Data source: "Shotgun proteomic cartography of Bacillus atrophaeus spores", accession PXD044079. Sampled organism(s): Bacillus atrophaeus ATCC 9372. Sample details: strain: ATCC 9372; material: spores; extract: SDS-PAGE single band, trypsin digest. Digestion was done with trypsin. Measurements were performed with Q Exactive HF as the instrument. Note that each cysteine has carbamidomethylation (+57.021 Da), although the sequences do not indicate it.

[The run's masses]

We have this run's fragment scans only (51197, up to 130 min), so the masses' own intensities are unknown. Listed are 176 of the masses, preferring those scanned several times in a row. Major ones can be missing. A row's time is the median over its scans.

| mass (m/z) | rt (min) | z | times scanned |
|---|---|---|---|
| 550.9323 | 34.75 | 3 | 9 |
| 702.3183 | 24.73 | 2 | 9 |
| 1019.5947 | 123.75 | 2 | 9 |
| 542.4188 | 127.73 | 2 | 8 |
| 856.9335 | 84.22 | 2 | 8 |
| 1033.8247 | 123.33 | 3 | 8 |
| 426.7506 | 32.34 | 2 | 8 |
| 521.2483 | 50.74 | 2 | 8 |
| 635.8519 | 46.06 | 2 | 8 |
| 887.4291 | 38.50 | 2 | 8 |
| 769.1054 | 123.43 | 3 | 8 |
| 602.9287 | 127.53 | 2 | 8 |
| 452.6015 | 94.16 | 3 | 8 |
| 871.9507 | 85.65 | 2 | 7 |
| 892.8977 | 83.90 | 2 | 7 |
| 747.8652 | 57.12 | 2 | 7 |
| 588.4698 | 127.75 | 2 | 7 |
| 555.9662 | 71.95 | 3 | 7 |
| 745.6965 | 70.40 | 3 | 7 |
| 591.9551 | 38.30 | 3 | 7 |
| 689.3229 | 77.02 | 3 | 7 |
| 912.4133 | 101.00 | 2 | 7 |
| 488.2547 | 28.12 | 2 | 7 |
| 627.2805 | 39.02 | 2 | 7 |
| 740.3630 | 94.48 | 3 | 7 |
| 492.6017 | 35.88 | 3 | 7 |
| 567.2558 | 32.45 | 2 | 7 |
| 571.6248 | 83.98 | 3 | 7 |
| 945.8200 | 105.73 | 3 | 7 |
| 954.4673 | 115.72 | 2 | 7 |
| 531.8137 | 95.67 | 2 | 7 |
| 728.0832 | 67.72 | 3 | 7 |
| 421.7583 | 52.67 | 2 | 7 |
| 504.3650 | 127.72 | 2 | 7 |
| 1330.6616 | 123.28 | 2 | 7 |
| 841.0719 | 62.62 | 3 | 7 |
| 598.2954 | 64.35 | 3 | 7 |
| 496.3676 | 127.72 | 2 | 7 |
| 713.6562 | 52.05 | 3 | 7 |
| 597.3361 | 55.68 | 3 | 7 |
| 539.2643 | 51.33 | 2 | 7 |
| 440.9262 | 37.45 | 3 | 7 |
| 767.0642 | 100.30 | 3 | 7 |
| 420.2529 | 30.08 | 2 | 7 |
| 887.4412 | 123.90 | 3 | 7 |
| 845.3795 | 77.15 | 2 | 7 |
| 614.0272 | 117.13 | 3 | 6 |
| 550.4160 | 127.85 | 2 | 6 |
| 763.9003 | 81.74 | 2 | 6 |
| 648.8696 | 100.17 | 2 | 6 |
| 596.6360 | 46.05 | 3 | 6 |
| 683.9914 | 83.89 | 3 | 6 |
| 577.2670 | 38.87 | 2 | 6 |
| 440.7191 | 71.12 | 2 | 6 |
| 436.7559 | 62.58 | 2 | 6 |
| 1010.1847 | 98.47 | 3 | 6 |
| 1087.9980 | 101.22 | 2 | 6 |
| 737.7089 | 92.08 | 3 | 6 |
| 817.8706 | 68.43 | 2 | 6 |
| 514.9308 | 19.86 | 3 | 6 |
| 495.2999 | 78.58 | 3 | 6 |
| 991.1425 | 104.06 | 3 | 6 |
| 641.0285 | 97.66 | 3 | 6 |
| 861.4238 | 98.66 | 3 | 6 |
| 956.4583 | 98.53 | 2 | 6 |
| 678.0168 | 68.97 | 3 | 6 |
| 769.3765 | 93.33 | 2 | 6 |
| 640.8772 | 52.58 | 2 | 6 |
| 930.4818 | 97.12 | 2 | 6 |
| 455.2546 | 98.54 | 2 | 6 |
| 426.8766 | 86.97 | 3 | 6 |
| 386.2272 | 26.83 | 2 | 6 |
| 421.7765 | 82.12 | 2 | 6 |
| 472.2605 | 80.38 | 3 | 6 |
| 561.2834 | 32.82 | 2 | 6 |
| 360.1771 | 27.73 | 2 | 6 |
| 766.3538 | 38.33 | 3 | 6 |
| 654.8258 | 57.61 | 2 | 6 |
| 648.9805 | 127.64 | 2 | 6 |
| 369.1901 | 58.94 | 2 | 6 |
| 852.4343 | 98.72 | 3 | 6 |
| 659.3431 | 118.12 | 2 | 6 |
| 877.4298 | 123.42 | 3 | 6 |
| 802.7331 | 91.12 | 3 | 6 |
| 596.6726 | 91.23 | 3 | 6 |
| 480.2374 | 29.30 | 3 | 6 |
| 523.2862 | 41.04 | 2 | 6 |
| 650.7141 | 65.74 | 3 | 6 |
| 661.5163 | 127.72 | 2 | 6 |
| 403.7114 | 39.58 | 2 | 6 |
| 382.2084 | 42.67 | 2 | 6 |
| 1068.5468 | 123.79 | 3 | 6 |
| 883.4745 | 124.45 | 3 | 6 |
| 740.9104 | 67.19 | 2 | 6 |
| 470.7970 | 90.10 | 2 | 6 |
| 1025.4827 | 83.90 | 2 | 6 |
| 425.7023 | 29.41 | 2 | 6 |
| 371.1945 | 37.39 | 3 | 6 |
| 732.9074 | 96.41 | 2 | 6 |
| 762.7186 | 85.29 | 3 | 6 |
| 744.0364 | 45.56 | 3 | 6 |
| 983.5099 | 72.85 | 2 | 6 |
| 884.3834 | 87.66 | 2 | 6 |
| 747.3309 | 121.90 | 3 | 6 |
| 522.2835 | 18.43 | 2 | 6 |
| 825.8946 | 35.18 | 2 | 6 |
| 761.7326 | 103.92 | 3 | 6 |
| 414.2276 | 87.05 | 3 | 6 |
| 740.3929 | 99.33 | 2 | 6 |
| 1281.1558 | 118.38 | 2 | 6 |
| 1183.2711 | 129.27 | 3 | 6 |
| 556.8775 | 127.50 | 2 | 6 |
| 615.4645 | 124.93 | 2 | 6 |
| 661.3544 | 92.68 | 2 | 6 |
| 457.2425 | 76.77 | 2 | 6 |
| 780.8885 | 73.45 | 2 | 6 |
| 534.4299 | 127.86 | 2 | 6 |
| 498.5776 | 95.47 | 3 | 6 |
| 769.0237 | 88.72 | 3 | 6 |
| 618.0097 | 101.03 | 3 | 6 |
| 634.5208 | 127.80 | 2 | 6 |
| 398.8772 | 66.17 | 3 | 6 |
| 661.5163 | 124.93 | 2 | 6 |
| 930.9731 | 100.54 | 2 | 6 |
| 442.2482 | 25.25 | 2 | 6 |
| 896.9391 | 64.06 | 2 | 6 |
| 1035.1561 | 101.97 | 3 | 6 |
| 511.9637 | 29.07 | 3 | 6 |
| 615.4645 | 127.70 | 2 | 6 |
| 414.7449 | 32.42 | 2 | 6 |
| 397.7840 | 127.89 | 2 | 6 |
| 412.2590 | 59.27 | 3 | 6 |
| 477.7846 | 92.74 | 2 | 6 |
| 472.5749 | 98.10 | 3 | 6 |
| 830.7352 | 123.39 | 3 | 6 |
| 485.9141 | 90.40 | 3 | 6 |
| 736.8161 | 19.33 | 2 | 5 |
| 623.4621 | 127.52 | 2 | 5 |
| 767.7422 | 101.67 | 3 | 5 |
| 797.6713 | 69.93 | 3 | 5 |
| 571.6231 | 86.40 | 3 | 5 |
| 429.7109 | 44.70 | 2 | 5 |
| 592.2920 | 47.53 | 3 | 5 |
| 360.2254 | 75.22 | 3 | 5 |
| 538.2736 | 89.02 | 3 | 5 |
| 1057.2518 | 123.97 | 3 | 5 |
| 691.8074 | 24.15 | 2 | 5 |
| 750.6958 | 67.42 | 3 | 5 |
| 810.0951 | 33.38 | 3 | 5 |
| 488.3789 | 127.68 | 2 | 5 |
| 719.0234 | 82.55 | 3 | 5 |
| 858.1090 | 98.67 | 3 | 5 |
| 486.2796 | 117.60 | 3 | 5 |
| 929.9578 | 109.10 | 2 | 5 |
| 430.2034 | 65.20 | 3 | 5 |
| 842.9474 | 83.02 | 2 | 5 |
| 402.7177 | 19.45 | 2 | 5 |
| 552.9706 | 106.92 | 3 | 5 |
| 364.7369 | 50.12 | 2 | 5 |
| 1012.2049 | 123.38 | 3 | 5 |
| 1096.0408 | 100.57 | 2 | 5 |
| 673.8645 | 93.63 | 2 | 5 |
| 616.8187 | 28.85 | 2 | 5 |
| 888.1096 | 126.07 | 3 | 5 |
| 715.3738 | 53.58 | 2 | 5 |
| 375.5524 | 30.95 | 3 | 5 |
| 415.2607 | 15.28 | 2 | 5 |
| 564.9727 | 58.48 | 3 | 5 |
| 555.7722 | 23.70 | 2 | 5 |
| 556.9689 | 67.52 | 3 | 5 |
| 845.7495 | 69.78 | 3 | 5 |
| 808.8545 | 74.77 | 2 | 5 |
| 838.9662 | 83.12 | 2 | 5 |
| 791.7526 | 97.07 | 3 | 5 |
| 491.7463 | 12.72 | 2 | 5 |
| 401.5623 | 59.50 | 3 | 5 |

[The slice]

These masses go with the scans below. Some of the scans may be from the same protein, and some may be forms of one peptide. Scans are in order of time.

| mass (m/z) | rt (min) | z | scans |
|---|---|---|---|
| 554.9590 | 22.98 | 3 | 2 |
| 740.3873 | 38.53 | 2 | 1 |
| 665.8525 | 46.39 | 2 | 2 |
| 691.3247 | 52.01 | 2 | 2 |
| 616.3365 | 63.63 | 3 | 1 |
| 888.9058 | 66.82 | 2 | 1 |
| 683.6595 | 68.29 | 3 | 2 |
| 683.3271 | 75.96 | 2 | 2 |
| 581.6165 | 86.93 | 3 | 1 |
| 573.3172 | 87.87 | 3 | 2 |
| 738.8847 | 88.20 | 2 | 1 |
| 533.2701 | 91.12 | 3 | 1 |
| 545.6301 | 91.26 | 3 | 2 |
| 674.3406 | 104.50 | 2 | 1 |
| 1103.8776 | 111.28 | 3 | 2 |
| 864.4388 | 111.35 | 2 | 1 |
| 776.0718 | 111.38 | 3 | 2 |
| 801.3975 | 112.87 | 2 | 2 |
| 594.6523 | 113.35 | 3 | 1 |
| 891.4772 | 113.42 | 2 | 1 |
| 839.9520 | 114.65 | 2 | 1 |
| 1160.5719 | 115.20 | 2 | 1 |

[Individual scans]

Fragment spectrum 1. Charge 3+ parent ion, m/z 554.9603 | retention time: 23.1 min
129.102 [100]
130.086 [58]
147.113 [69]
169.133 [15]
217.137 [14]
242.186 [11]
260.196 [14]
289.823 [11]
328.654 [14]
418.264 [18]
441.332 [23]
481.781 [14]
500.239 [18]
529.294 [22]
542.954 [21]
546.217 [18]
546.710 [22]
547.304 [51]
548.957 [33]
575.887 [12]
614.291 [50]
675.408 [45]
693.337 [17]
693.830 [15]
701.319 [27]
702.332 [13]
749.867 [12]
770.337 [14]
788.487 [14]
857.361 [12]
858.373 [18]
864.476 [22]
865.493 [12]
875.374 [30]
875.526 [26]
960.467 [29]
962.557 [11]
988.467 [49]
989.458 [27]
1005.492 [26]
Top hit: VRDENSSSLKEGTLK
P(correct): 0.99
Protein: HTH cro/C1-type domain-containing protein (BATR1942_06255, A0ABM5LWZ9)
Ion assignments: 129.102 y(1)-H2O | 147.113 y(1) | 130.086 y(1)-NH3 | 547.304 y(5) | 614.291 b(5) | 988.467 b(9) | 675.408 y(6) | 548.957 p-H2O+++ | 875.374 b(8) | 960.467 a(9) | 701.319 b(6) | 875.526 y(8) | 529.294 y(5)-H2O | 500.239 b(4) | 858.373 b(8)-NH3 | 418.264 y(4) | 693.337 b(13)-H2O++ | 693.830 b(13)-NH3++ | 788.487 y(7) | 260.196 y(2) | 481.781 y(9)++ | 770.337 b(7)-H2O | 702.332 b(13)++ | 749.867 b(14)-H2O++ | 857.361 b(8)-H2O | 242.186 y(2)-H2O | 962.557 y(9)

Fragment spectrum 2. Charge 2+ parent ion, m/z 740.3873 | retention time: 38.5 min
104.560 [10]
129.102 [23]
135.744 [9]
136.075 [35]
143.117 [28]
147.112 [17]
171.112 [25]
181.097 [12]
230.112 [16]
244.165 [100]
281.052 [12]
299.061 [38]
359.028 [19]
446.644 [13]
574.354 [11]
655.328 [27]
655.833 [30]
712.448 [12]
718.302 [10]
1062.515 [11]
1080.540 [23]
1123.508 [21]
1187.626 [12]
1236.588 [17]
Top hit: AVTQSESKYEIPK
P(correct): 0.90
Protein: HTH cro/C1-type domain-containing protein (BATR1942_06255, A0ABM5LWZ9)
Ion assignments: 244.165 y(2) | 136.075 Y immonium | 655.833 y(11)++ M+1 | 143.117 a(2) | 655.328 y(11)++ | 171.112 b(2) | 1080.540 y(9) | 129.102 y(1)-H2O | 1123.508 b(10) | 147.112 y(1) | 1236.588 b(11) | 230.112 internal-TQ | 1062.515 y(9)-H2O

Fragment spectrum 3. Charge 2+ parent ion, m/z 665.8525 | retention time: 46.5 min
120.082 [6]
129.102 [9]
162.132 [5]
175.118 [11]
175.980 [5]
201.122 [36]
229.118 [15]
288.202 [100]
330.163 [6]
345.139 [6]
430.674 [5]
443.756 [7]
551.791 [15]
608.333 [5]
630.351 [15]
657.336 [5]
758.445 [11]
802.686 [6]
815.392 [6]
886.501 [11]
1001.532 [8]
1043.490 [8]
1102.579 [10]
Top hit: DITDQKQVDIR
P(correct): 0.99
Protein: HTH cro/C1-type domain-containing protein (BATR1942_06255, A0ABM5LWZ9)
Ion assignments: 288.202 y(2) | 201.122 a(2) | 551.791 y(9)++ | 630.351 y(5) | 229.118 b(2) | 758.445 y(6) | 886.501 y(7) | 175.118 y(1) | 1102.579 y(9) | 1043.490 b(9) | 1001.532 y(8) | 443.756 y(7)++ | 345.139 internal-TDQ | 330.163 b(3) | 608.333 y(10)++ | 657.336 p-NH3++

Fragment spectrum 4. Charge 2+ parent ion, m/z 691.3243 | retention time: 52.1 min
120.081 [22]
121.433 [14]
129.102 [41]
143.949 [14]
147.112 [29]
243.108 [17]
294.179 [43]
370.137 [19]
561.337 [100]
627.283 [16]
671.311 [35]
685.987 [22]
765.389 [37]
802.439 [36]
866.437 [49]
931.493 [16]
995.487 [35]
Top hit: GSNQETGM[+15.9949]PGLFK
P(correct): 0.99
Protein: Aryl-phospho-beta-d-glucosidase (BATR1942_20385, A0ABM5M498)
Ion assignments: 561.337 y(5) | 866.437 y(8) | 294.179 y(2) | 129.102 y(1)-H2O | 765.389 y(7) | 802.439 y(8)-CH4SO | 995.487 y(9) | 147.112 y(1) | 120.081 F immonium | 370.137 b(4)-NH3 | 243.108 internal-NQ

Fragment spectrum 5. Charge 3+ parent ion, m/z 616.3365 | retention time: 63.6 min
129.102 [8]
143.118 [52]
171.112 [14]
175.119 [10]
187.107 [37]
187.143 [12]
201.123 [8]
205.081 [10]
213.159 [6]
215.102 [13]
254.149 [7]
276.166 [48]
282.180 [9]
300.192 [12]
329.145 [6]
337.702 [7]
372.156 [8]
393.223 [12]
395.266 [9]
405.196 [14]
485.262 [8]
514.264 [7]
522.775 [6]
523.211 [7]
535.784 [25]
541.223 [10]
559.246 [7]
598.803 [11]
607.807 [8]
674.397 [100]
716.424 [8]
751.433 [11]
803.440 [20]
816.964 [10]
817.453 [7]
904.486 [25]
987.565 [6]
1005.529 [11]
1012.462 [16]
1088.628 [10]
Top hit: DVMAQTITIVNKKEEK
P(correct): 0.90
Protein: HTH cro/C1-type domain-containing protein (BATR1942_06255, A0ABM5LWZ9)
Ion assignments: 187.107 a(2) | 405.196 y(3) | 215.102 b(2) | 751.433 y(13)++ | 1088.628 y(9) | 129.102 y(1)-H2O

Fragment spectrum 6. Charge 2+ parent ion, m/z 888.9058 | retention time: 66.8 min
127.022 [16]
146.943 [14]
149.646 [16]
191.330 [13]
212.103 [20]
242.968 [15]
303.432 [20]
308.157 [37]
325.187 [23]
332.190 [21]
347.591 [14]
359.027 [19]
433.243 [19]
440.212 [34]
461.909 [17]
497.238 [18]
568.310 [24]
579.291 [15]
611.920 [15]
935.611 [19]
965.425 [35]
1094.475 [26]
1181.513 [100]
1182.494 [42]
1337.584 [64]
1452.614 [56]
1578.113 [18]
Top hit: NPLDGVSEGEMNTTGQK
P(correct): 0.99
Protein: Aryl-phospho-beta-d-glucosidase (BATR1942_20385, A0ABM5M498)
Ion assignments: 1181.513 y(11) | 1337.584 y(13) | 1452.614 y(14) | 308.157 b(3)-NH3 | 965.425 y(9) | 440.212 b(4) | 1094.475 y(10) | 325.187 b(3) | 332.190 y(3) | 212.103 b(2) | 433.243 y(4) | 497.238 b(5)

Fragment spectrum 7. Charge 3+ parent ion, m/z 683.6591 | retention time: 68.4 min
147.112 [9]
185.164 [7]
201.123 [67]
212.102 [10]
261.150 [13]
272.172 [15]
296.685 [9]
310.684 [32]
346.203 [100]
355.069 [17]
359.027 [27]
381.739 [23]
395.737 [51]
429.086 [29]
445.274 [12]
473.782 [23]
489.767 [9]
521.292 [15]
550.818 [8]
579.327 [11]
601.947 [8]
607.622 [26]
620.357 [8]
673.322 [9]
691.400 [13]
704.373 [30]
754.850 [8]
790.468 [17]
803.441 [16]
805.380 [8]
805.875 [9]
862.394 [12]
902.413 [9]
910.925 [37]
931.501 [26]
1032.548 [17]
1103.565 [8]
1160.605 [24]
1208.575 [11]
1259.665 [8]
Top hit: DIPNTYHDDVSEKLSGMK
P(correct): 0.90
Protein: HTH cro/C1-type domain-containing protein (BATR1942_06255, A0ABM5LWZ9)
Ion assignments: 201.123 a(2) | 910.925 y(16)++ | 607.622 y(16)+++ | 862.394 y(15)++ | 1208.575 y(11) | 805.875 b(14)-NH3++ | 147.112 y(1) | 902.413 y(16)-NH3++ | 673.322 y(12)++ | 489.767 y(9)++ | 805.380 y(14)++ | 754.850 y(13)++
Probably mixed in: GRGLHVAVVGATGAVGQQMLK (3+), giving 521.292 b(5) | 620.357 b(6) | 691.400 b(7) | 704.373 y(6) | 790.468 b(8) | 803.441 y(7) | 931.501 y(9) | 1032.548 y(10) | 1160.605 y(12) | 1259.665 y(13)

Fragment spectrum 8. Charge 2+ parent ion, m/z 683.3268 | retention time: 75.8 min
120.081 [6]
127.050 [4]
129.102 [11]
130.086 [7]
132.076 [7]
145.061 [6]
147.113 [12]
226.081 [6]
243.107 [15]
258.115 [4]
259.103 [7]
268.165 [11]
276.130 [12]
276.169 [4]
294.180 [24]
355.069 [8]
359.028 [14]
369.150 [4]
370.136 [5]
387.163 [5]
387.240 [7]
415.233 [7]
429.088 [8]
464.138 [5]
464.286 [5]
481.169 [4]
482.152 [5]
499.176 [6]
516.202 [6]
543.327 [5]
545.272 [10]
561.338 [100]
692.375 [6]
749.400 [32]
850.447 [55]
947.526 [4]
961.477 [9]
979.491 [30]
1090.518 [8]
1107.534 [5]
Compared with scan 4, this peptide measures about 15.99 Da lighter. Recurring here: that scan's y(1), y(2) and y(5). Moved by the same mass: scan 4's y(7) to 749.400, y(8) to 850.447, y(9) to 979.491.
Top hit: GSNQETGMPGLFK
P(correct): 0.99
Protein: Aryl-phospho-beta-d-glucosidase (BATR1942_20385, A0ABM5M498)
Ion assignments: 561.338 y(5) | 850.447 y(8) | 749.400 y(7) | 979.491 y(9) | 294.180 y(2) | 243.107 internal-NQ | 147.113 y(1) | 129.102 y(1)-H2O | 268.165 internal-PGL | 545.272 y(10)-H2O++ | 961.477 y(9)-H2O | 1090.518 y(10)-NH3 | 415.233 internal-PGLF | 259.103 b(3) | 130.086 y(1)-NH3 | 692.375 y(6) | 120.081 F immonium | 499.176 b(5)-NH3 | 145.061 b(2) | 516.202 b(5) | 370.136 b(4)-NH3 | 387.163 b(4) | 464.286 y(4) | 276.169 y(2)-H2O | 369.150 b(4)-H2O | 127.050 b(2)-H2O

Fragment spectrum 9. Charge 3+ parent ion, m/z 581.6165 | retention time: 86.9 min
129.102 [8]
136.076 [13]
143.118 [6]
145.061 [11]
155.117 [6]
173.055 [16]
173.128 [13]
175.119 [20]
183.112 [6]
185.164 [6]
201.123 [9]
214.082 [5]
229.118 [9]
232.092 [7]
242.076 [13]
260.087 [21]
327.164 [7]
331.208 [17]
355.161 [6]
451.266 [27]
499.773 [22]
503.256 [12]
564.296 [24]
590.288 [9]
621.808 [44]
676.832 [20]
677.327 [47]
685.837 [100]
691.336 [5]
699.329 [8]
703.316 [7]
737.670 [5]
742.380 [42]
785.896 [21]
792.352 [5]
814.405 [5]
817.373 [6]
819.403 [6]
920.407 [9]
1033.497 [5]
Top hit: DGSIQDEYRIDYLR
P(correct): 0.99
Protein: Aryl-phospho-beta-d-glucosidase (BATR1942_20385, A0ABM5M498)
Ion assignments: 685.837 y(10)++ | 677.327 y(10)-NH3++ | 621.808 y(9)++ | 742.380 y(11)++ | 451.266 y(3) | 564.296 y(8)++ | 499.773 y(7)++ | 785.896 y(12)++ | 260.087 b(3) | 175.119 y(1) | 676.832 y(10)-H2O++ | 173.055 b(2) | 173.128 internal-SI-CO | 136.076 Y immonium | 242.076 b(3)-H2O | 145.061 a(2) | 201.123 internal-SI | 229.118 internal-ID | 232.092 a(3) | 355.161 b(4)-H2O | 183.112 internal-SI-H2O | 814.405 y(13)++

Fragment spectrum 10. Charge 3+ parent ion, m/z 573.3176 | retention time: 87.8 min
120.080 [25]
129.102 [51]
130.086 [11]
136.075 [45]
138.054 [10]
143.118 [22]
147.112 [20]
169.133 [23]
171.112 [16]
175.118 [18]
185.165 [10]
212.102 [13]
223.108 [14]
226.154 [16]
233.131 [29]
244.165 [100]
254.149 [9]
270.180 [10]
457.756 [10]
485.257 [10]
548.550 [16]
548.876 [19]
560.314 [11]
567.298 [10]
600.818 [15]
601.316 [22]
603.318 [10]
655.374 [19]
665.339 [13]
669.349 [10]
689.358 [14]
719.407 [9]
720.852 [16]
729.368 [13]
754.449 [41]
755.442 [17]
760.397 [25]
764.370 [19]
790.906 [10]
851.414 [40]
Top hit: IKINGEVLSYELDPK
P(correct): 0.99
Protein: HTH cro/C1-type domain-containing protein (BATR1942_06255, A0ABM5LWZ9)
Ion assignments: 244.165 y(2) | 129.102 y(1)-H2O | 136.075 Y immonium | 754.449 b(7) | 851.414 y(7) | 169.133 b(3)-H2O++ | 601.316 y(5) | 147.112 y(1) | 655.374 b(6) | 764.370 y(6) | 226.154 b(4)-H2O++ | 729.368 b(13)-NH3++ | 130.086 y(1)-NH3

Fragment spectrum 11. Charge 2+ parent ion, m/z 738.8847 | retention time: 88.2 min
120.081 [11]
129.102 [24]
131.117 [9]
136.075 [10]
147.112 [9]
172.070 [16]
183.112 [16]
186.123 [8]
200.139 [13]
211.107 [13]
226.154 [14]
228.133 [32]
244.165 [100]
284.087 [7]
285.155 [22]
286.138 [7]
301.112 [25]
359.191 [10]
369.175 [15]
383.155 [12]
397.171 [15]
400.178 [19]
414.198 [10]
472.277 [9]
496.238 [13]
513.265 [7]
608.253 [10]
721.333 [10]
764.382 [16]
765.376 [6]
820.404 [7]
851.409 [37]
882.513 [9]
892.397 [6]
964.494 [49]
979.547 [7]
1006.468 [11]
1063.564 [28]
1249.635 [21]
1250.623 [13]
Compared with scan 10, this peptide measures about 241.18 Da lighter. The peaks in common include scan 10's y(1), y(2), y(6) and y(7). Shifted by that mass: scan 10's b(6) to 414.198 (b(4) here), b(7) to 513.265 (b(5) here).
Top hit: INGEVLSYELDPK
P(correct): 0.99
Protein: HTH cro/C1-type domain-containing protein (BATR1942_06255, A0ABM5LWZ9)
Ion assignments: 244.165 y(2) | 964.494 y(8) | 851.409 y(7) | 228.133 b(2) | 1063.564 y(9) | 301.112 internal-NGE | 129.102 y(1)-H2O | 285.155 b(3) | 1249.635 y(11) | 400.178 internal-NGEV | 172.070 internal-NG | 764.382 y(6) | 397.171 b(4)-NH3 | 226.154 y(2)-H2O | 200.139 a(2) | 496.238 b(5)-NH3 | 211.107 b(2)-NH3 | 359.191 y(3) | 136.075 Y immonium | 414.198 b(4) | 147.112 y(1) | 472.277 y(4) | 286.138 internal-GEV | 513.265 b(5)

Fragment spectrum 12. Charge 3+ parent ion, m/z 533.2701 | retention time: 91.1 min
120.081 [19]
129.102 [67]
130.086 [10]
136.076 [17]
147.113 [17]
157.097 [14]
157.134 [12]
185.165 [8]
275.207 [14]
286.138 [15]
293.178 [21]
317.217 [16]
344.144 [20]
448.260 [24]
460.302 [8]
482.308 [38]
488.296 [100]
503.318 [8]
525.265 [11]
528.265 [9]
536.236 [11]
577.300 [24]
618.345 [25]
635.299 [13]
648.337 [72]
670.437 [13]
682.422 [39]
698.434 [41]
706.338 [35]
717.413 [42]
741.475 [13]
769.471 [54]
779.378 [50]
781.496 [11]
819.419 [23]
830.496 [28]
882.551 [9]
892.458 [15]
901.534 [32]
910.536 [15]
Top hit: YKEDVALMAEMGLK
P(correct): 0.99
Protein: Aryl-phospho-beta-d-glucosidase (BATR1942_20385, A0ABM5M498)
Ion assignments: 648.337 y(6) | 129.102 y(1)-H2O | 779.378 y(7) | 706.338 b(6) | 448.260 y(4) | 577.300 y(5) | 819.419 b(7) | 344.144 internal-EDV | 136.076 Y immonium | 147.113 y(1) | 317.217 y(3) | 286.138 internal-DVA | 892.458 y(8) | 635.299 b(5) | 536.236 b(4) | 130.086 y(1)-NH3
Probably mixed in: RLAFPLAIVDEVKK (3+), giving 275.207 y(2) | 488.296 b(4) | 503.318 y(4) | 618.345 y(5) | 698.434 b(6) | 717.413 y(6) | 769.471 b(7) | 830.496 y(7) | 882.551 b(8) | 901.534 y(8)

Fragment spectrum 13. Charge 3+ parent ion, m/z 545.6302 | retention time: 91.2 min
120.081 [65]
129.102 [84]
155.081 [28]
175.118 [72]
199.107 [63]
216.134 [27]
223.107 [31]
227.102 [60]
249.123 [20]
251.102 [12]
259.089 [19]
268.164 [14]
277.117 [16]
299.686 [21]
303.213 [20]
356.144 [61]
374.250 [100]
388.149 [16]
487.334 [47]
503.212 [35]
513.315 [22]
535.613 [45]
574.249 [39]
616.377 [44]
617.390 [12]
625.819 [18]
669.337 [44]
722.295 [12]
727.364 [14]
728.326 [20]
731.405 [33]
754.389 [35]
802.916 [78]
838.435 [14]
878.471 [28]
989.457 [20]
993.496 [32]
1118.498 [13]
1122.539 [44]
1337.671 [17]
Top hit: SYAIAITETATPQLR
P(correct): 0.60
Lower-ranked matches: another sequence or form (prob. 0.40)
Protein: Spore coat protein F (BATR1942_18365, A0ABN3ZF13), if the peptide is right
Ion assignments: 175.118 y(1) | 223.107 a(2) | 513.315 y(4) | 251.102 b(2)

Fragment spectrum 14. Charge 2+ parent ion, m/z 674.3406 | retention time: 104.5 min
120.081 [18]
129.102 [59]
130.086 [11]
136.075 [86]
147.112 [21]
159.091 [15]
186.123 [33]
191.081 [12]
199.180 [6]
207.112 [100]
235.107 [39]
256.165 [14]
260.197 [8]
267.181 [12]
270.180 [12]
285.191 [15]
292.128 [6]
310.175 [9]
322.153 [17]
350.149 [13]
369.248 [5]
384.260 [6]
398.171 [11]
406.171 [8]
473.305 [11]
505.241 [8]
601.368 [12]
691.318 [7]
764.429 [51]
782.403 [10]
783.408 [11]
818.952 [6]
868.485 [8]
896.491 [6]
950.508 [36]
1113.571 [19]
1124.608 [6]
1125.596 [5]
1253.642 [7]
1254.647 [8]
Top hit: SFYWYQNVIK
P(correct): 0.99
Protein: Aryl-phospho-beta-d-glucosidase (BATR1942_20385, A0ABM5M498)
Ion assignments: 207.112 a(2) | 136.075 Y immonium | 129.102 y(1)-H2O | 764.429 y(6) | 235.107 b(2) | 950.508 y(7) | 147.112 y(1) | 1113.571 y(8) | 120.081 F immonium | 322.153 internal-YW-CO | 159.091 W immonium | 350.149 internal-YW | 601.368 y(5) | 398.171 b(3) | 473.305 y(4) | 130.086 y(1)-NH3 | 505.241 internal-YQNV | 260.197 y(2) | 406.171 internal-YQN | 292.128 internal-YQ

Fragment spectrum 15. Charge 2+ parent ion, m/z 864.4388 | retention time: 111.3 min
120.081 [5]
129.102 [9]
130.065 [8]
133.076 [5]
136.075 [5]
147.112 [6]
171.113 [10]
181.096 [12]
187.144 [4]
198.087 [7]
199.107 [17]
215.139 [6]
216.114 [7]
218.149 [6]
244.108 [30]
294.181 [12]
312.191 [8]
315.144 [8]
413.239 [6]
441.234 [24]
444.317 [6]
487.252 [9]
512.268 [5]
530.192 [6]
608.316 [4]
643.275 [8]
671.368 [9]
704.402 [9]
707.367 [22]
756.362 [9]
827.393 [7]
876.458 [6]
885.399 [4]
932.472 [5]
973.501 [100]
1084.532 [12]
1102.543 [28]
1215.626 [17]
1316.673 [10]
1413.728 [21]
Top hit: GWAPTIEPGDMELLAK
P(correct): 0.99
Protein: Aryl-phospho-beta-d-glucosidase (BATR1942_20385, A0ABM5M498)
Ion assignments: 973.501 y(9) | 244.108 b(2) | 1102.543 y(10) | 441.234 internal-PTIE | 707.367 y(13)++ | 1413.728 y(13) | 199.107 internal-PT | 1215.626 y(11) | 1084.532 y(10)-H2O | 294.181 internal-PTI-H2O | 181.096 internal-PT-H2O | 171.113 internal-PT-CO | 1316.673 y(12) | 129.102 y(1)-H2O | 487.252 y(9)++ | 704.402 y(6) | 312.191 internal-PTI | 643.275 internal-PGDMEL | 315.144 b(3) | 216.114 a(2) | 530.192 internal-PGDME | 215.139 internal-TI | 444.317 y(4) | 147.112 y(1) | 218.149 y(2) | 187.144 internal-TI-CO | 608.316 y(11)++

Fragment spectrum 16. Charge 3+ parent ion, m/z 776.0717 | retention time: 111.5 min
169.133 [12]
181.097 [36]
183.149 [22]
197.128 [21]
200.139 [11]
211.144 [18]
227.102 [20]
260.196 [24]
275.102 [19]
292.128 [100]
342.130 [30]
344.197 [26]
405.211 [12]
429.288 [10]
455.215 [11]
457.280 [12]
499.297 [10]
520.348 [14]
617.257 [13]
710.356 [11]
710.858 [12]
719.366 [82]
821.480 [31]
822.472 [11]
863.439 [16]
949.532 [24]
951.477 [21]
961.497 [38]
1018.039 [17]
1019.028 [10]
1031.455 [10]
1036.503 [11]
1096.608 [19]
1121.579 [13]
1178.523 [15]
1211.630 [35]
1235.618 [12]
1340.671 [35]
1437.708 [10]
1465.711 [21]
Top hit: YQLPVFITENGLGEFDKVEK
P(correct): 0.90
Protein: Aryl-phospho-beta-d-glucosidase (BATR1942_20385, A0ABM5M498)
Ion assignments: 292.128 b(2) | 961.497 y(17)++ | 344.197 internal-PVF | 951.477 y(8) | 1465.711 y(13) | 275.102 b(2)-NH3 | 1018.039 y(18)++ | 863.439 y(15)++ | 1121.579 y(10) | 405.211 b(3) | 1235.618 y(11) | 457.280 internal-LPVF

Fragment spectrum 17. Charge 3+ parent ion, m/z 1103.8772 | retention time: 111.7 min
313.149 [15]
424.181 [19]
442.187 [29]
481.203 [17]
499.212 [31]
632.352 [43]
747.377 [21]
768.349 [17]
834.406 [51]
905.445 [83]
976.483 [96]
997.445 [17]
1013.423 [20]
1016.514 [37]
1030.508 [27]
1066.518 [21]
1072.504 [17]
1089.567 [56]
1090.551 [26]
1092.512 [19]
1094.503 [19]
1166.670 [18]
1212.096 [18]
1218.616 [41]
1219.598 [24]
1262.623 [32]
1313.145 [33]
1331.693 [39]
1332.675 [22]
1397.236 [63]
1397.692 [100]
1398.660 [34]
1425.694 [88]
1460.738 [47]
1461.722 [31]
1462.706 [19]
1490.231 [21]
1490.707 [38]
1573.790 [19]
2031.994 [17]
Top hit: ATGTEGPATTYEVSGADKIELELAASDSAWIR
P(correct): 0.90
Protein: HTH cro/C1-type domain-containing protein (BATR1942_06255, A0ABM5LWZ9)
Ion assignments: 976.483 y(9) | 1425.694 y(27)++ | 905.445 y(8) | 1089.567 y(10) | 834.406 y(7) | 1460.738 y(13) | 632.352 y(5) | 1218.616 y(11) | 1331.693 y(12) | 1016.514 y(19)++ | 1313.145 y(24)++ | 1262.623 y(23)++ | 499.212 b(6)-H2O | 442.187 b(5)-H2O | 747.377 y(6) | 1490.231 y(28)++ | 1212.096 y(22)++ | 768.349 b(9)-H2O | 313.149 b(4)-H2O

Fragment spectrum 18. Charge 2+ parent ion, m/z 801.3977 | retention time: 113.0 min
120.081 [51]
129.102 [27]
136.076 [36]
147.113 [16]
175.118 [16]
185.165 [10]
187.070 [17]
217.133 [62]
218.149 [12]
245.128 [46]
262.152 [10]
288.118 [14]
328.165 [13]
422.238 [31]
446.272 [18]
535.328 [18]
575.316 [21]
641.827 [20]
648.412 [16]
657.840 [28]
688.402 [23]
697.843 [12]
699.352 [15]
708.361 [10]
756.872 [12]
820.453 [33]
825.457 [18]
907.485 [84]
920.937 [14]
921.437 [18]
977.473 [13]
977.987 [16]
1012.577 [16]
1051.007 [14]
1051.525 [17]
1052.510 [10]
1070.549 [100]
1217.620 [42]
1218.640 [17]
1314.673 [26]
Top hit: ADTPFYSGDLLGFAK
P(correct): 0.99
Protein: Spore coat protein F (BATR1942_18365, A0ABN3ZF13)
Ion assignments: 1070.549 y(10) | 907.485 y(9) | 217.133 internal-PF-CO | 120.081 F immonium | 245.128 internal-PF | 1217.620 y(11) | 136.076 Y immonium | 820.453 y(8) | 422.238 y(4) | 657.840 y(12)++ | 129.102 y(1)-H2O | 1314.673 y(12) | 535.328 y(5) | 187.070 b(2) | 147.113 y(1) | 648.412 y(6) | 699.352 y(13)-H2O++ | 288.118 b(3) | 218.149 y(2) | 756.872 y(14)-H2O++ | 708.361 y(13)++

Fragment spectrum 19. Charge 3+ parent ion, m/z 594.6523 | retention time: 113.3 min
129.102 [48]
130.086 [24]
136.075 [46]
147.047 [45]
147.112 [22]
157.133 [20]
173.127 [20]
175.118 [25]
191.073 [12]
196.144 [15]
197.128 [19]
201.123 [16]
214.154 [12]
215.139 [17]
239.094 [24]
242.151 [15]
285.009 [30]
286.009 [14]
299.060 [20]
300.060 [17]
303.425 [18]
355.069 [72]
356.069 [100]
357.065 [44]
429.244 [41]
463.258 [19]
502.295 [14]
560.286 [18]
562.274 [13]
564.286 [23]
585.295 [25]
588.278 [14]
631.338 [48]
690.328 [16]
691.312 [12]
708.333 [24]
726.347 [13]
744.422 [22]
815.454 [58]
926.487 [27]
Top hit: QLYSFSIQAIEQNLK
P(correct): 0.99
Protein: Spore coat protein F (BATR1942_18365, A0ABN3ZF13)
Ion assignments: 815.454 y(7) | 129.102 y(1)-H2O | 631.338 y(5) | 136.075 Y immonium | 926.487 y(8)-NH3 | 130.086 y(1)-NH3 | 708.333 b(6)-H2O | 147.112 y(1) | 744.422 y(6) | 463.258 y(8)-H2O++ | 242.151 b(2) | 502.295 y(4) | 726.347 b(6) | 214.154 a(2)

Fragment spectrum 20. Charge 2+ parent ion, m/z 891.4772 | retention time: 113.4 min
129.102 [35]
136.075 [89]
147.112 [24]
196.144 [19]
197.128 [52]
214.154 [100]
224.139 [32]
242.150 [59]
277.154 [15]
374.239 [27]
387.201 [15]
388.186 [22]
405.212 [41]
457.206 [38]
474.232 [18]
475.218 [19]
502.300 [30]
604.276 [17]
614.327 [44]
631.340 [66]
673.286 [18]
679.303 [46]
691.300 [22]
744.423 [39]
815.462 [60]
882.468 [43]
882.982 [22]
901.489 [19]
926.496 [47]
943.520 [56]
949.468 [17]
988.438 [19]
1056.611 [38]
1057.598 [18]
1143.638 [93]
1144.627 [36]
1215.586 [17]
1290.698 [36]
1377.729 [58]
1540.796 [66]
Same neutral mass as scan 19, at another charge and at about the same time. Recurring here: scan 19's b(2), y(1), y(4), y(5), y(6) and y(7).
Top hit: QLYSFSIQAIEQNLK
P(correct): 0.99
Protein: Spore coat protein F (BATR1942_18365, A0ABN3ZF13)
Ion assignments: 214.154 a(2) | 1143.638 y(10) | 136.075 Y immonium | 631.340 y(5) | 1540.796 y(13) | 815.462 y(7) | 242.150 b(2) | 1377.729 y(12) | 943.520 y(8) | 926.496 y(8)-NH3 | 882.468 p-H2O++ | 405.212 b(3) | 744.423 y(6) | 1056.611 y(9) | 1290.698 y(11) | 129.102 y(1)-H2O | 224.139 b(2)-H2O | 502.300 y(4) | 374.239 y(3) | 147.112 y(1) | 388.186 b(3)-NH3 | 475.218 b(4)-NH3 | 474.232 b(4)-H2O | 949.468 b(8)-H2O | 277.154 internal-LY | 387.201 b(3)-H2O

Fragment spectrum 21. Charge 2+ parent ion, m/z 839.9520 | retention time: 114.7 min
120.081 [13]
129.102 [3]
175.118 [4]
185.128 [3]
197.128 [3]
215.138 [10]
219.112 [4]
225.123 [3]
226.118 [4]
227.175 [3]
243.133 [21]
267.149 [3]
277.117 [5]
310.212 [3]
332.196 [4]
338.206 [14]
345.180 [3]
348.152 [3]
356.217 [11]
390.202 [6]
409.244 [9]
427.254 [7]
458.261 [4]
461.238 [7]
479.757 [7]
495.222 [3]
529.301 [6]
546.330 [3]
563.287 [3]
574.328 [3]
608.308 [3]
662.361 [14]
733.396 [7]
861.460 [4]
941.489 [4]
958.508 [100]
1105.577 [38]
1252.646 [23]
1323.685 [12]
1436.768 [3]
Top hit: ELLAFFPQAPIYNR
P(correct): 0.99
Protein: Spore coat protein F (BATR1942_18365, A0ABN3ZF13)
Ion assignments: 958.508 y(8) | 1105.577 y(9) | 1252.646 y(10) | 243.133 b(2) | 338.206 b(3)-H2O | 662.361 y(5) | 120.081 F immonium | 1323.685 y(11) | 356.217 b(3) | 215.138 a(2) | 409.244 b(4)-H2O | 733.396 y(6) | 479.757 y(8)++ | 427.254 b(4) | 332.196 internal-LAF | 861.460 y(7) | 941.489 y(8)-NH3 | 175.118 y(1) | 219.112 internal-AF | 226.118 internal-PQ | 574.328 b(5) | 546.330 a(5) | 185.128 internal-LA | 227.175 internal-LL | 225.123 b(2)-H2O | 1436.768 y(12)

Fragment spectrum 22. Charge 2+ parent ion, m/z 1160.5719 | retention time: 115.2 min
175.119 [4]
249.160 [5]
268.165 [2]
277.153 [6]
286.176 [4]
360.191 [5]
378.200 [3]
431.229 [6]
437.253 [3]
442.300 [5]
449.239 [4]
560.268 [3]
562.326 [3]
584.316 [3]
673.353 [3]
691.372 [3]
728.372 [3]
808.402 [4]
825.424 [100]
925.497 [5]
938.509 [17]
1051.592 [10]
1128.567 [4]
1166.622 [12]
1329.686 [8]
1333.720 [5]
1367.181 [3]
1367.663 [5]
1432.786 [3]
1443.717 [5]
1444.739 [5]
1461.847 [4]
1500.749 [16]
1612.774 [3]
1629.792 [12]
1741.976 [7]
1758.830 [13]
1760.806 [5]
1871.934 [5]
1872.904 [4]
Top hit: YLTALEEGNYDIIPGSFYVR
P(correct): 0.90
Protein: HTH cro/C1-type domain-containing protein (BATR1942_06255, A0ABM5LWZ9)
Ion assignments: 825.424 y(7) | 938.509 y(8) | 1500.749 y(13) | 1758.830 y(15) | 1166.622 y(10) | 1629.792 y(14) | 1051.592 y(9) | 1329.686 y(11) | 431.229 b(4)-H2O | 277.153 b(2) | 360.191 b(3)-H2O | 249.160 a(2) | 1443.717 y(12) | 1871.934 y(16) | 286.176 internal-LTA | 175.119 y(1) | 449.239 b(4) | 808.402 y(7)-NH3 | 378.200 b(3) | 673.353 b(6)-H2O | 728.372 y(6) | 437.253 y(3) | 562.326 b(5) | 1612.774 y(14)-NH3 | 691.372 b(6) | 584.316 y(4) | 268.165 internal-IPG

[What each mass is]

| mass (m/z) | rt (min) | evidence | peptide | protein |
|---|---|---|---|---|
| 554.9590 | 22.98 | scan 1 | VRDENSSSLKEGTLK | HTH cro/C1-type domain-containing protein (A0ABM5LWZ9) |
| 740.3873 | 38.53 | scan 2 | AVTQSESKYEIPK | HTH cro/C1-type domain-containing protein (A0ABM5LWZ9) |
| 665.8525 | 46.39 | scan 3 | DITDQKQVDIR | HTH cro/C1-type domain-containing protein (A0ABM5LWZ9) |
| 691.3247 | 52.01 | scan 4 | GSNQETGM[+15.9949]PGLFK | Aryl-phospho-beta-d-glucosidase (A0ABM5M498) |
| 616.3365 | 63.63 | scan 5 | DVMAQTITIVNKKEEK | HTH cro/C1-type domain-containing protein (A0ABM5LWZ9) |
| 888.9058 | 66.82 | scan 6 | NPLDGVSEGEMNTTGQK | Aryl-phospho-beta-d-glucosidase (A0ABM5M498) |
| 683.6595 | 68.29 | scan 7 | DIPNTYHDDVSEKLSGMK | HTH cro/C1-type domain-containing protein (A0ABM5LWZ9) |
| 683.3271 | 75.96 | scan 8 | GSNQETGMPGLFK | Aryl-phospho-beta-d-glucosidase (A0ABM5M498) |
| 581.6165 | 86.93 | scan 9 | DGSIQDEYRIDYLR | Aryl-phospho-beta-d-glucosidase (A0ABM5M498) |
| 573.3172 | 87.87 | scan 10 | IKINGEVLSYELDPK | HTH cro/C1-type domain-containing protein (A0ABM5LWZ9) |
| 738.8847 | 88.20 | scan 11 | INGEVLSYELDPK | HTH cro/C1-type domain-containing protein (A0ABM5LWZ9) |
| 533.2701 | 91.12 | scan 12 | YKEDVALMAEMGLK | Aryl-phospho-beta-d-glucosidase (A0ABM5M498) |
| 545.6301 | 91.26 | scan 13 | SYAIAITETATPQLR (uncertain) | Spore coat protein F (A0ABN3ZF13), if the peptide is right |
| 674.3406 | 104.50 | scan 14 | SFYWYQNVIK | Aryl-phospho-beta-d-glucosidase (A0ABM5M498) |
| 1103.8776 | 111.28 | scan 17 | ATGTEGPATTYEVSGADKIELELAASDSAWIR | HTH cro/C1-type domain-containing protein (A0ABM5LWZ9) |
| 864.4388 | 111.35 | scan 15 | GWAPTIEPGDMELLAK | Aryl-phospho-beta-d-glucosidase (A0ABM5M498) |
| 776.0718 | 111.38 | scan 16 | YQLPVFITENGLGEFDKVEK | Aryl-phospho-beta-d-glucosidase (A0ABM5M498) |
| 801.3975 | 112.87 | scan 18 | ADTPFYSGDLLGFAK | Spore coat protein F (A0ABN3ZF13) |
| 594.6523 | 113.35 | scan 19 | QLYSFSIQAIEQNLK | Spore coat protein F (A0ABN3ZF13) |
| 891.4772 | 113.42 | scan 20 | QLYSFSIQAIEQNLK | Spore coat protein F (A0ABN3ZF13) |
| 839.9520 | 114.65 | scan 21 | ELLAFFPQAPIYNR | Spore coat protein F (A0ABN3ZF13) |
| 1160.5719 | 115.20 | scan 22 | YLTALEEGNYDIIPGSFYVR | HTH cro/C1-type domain-containing protein (A0ABM5LWZ9) |

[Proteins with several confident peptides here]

- Scans 1, 2, 3, 5, 7, 10, 11, 17 and 22: 9 peptides of HTH cro/C1-type domain-containing protein (BATR1942_06255, A0ABM5LWZ9). These scans cover residues 32-51, 75-92, 146-158, 200-246, 254-264 and 273-303 of its 305 residues.
- Scans 4, 6, 8, 9, 12, 14, 15 and 16: 7 peptides of Aryl-phospho-beta-d-glucosidase (BATR1942_20385, A0ABM5M498). These scans cover residues 64-77, 275-290, 309-338, 370-403 and 463-472 of its 478 residues.
- Scans 18, 19, 20 and 21: 3 peptides of Spore coat protein F (BATR1942_18365, A0ABN3ZF13). These scans cover residues 43-71 and 79-93 of its 162 residues. Scan 13 may belong here too.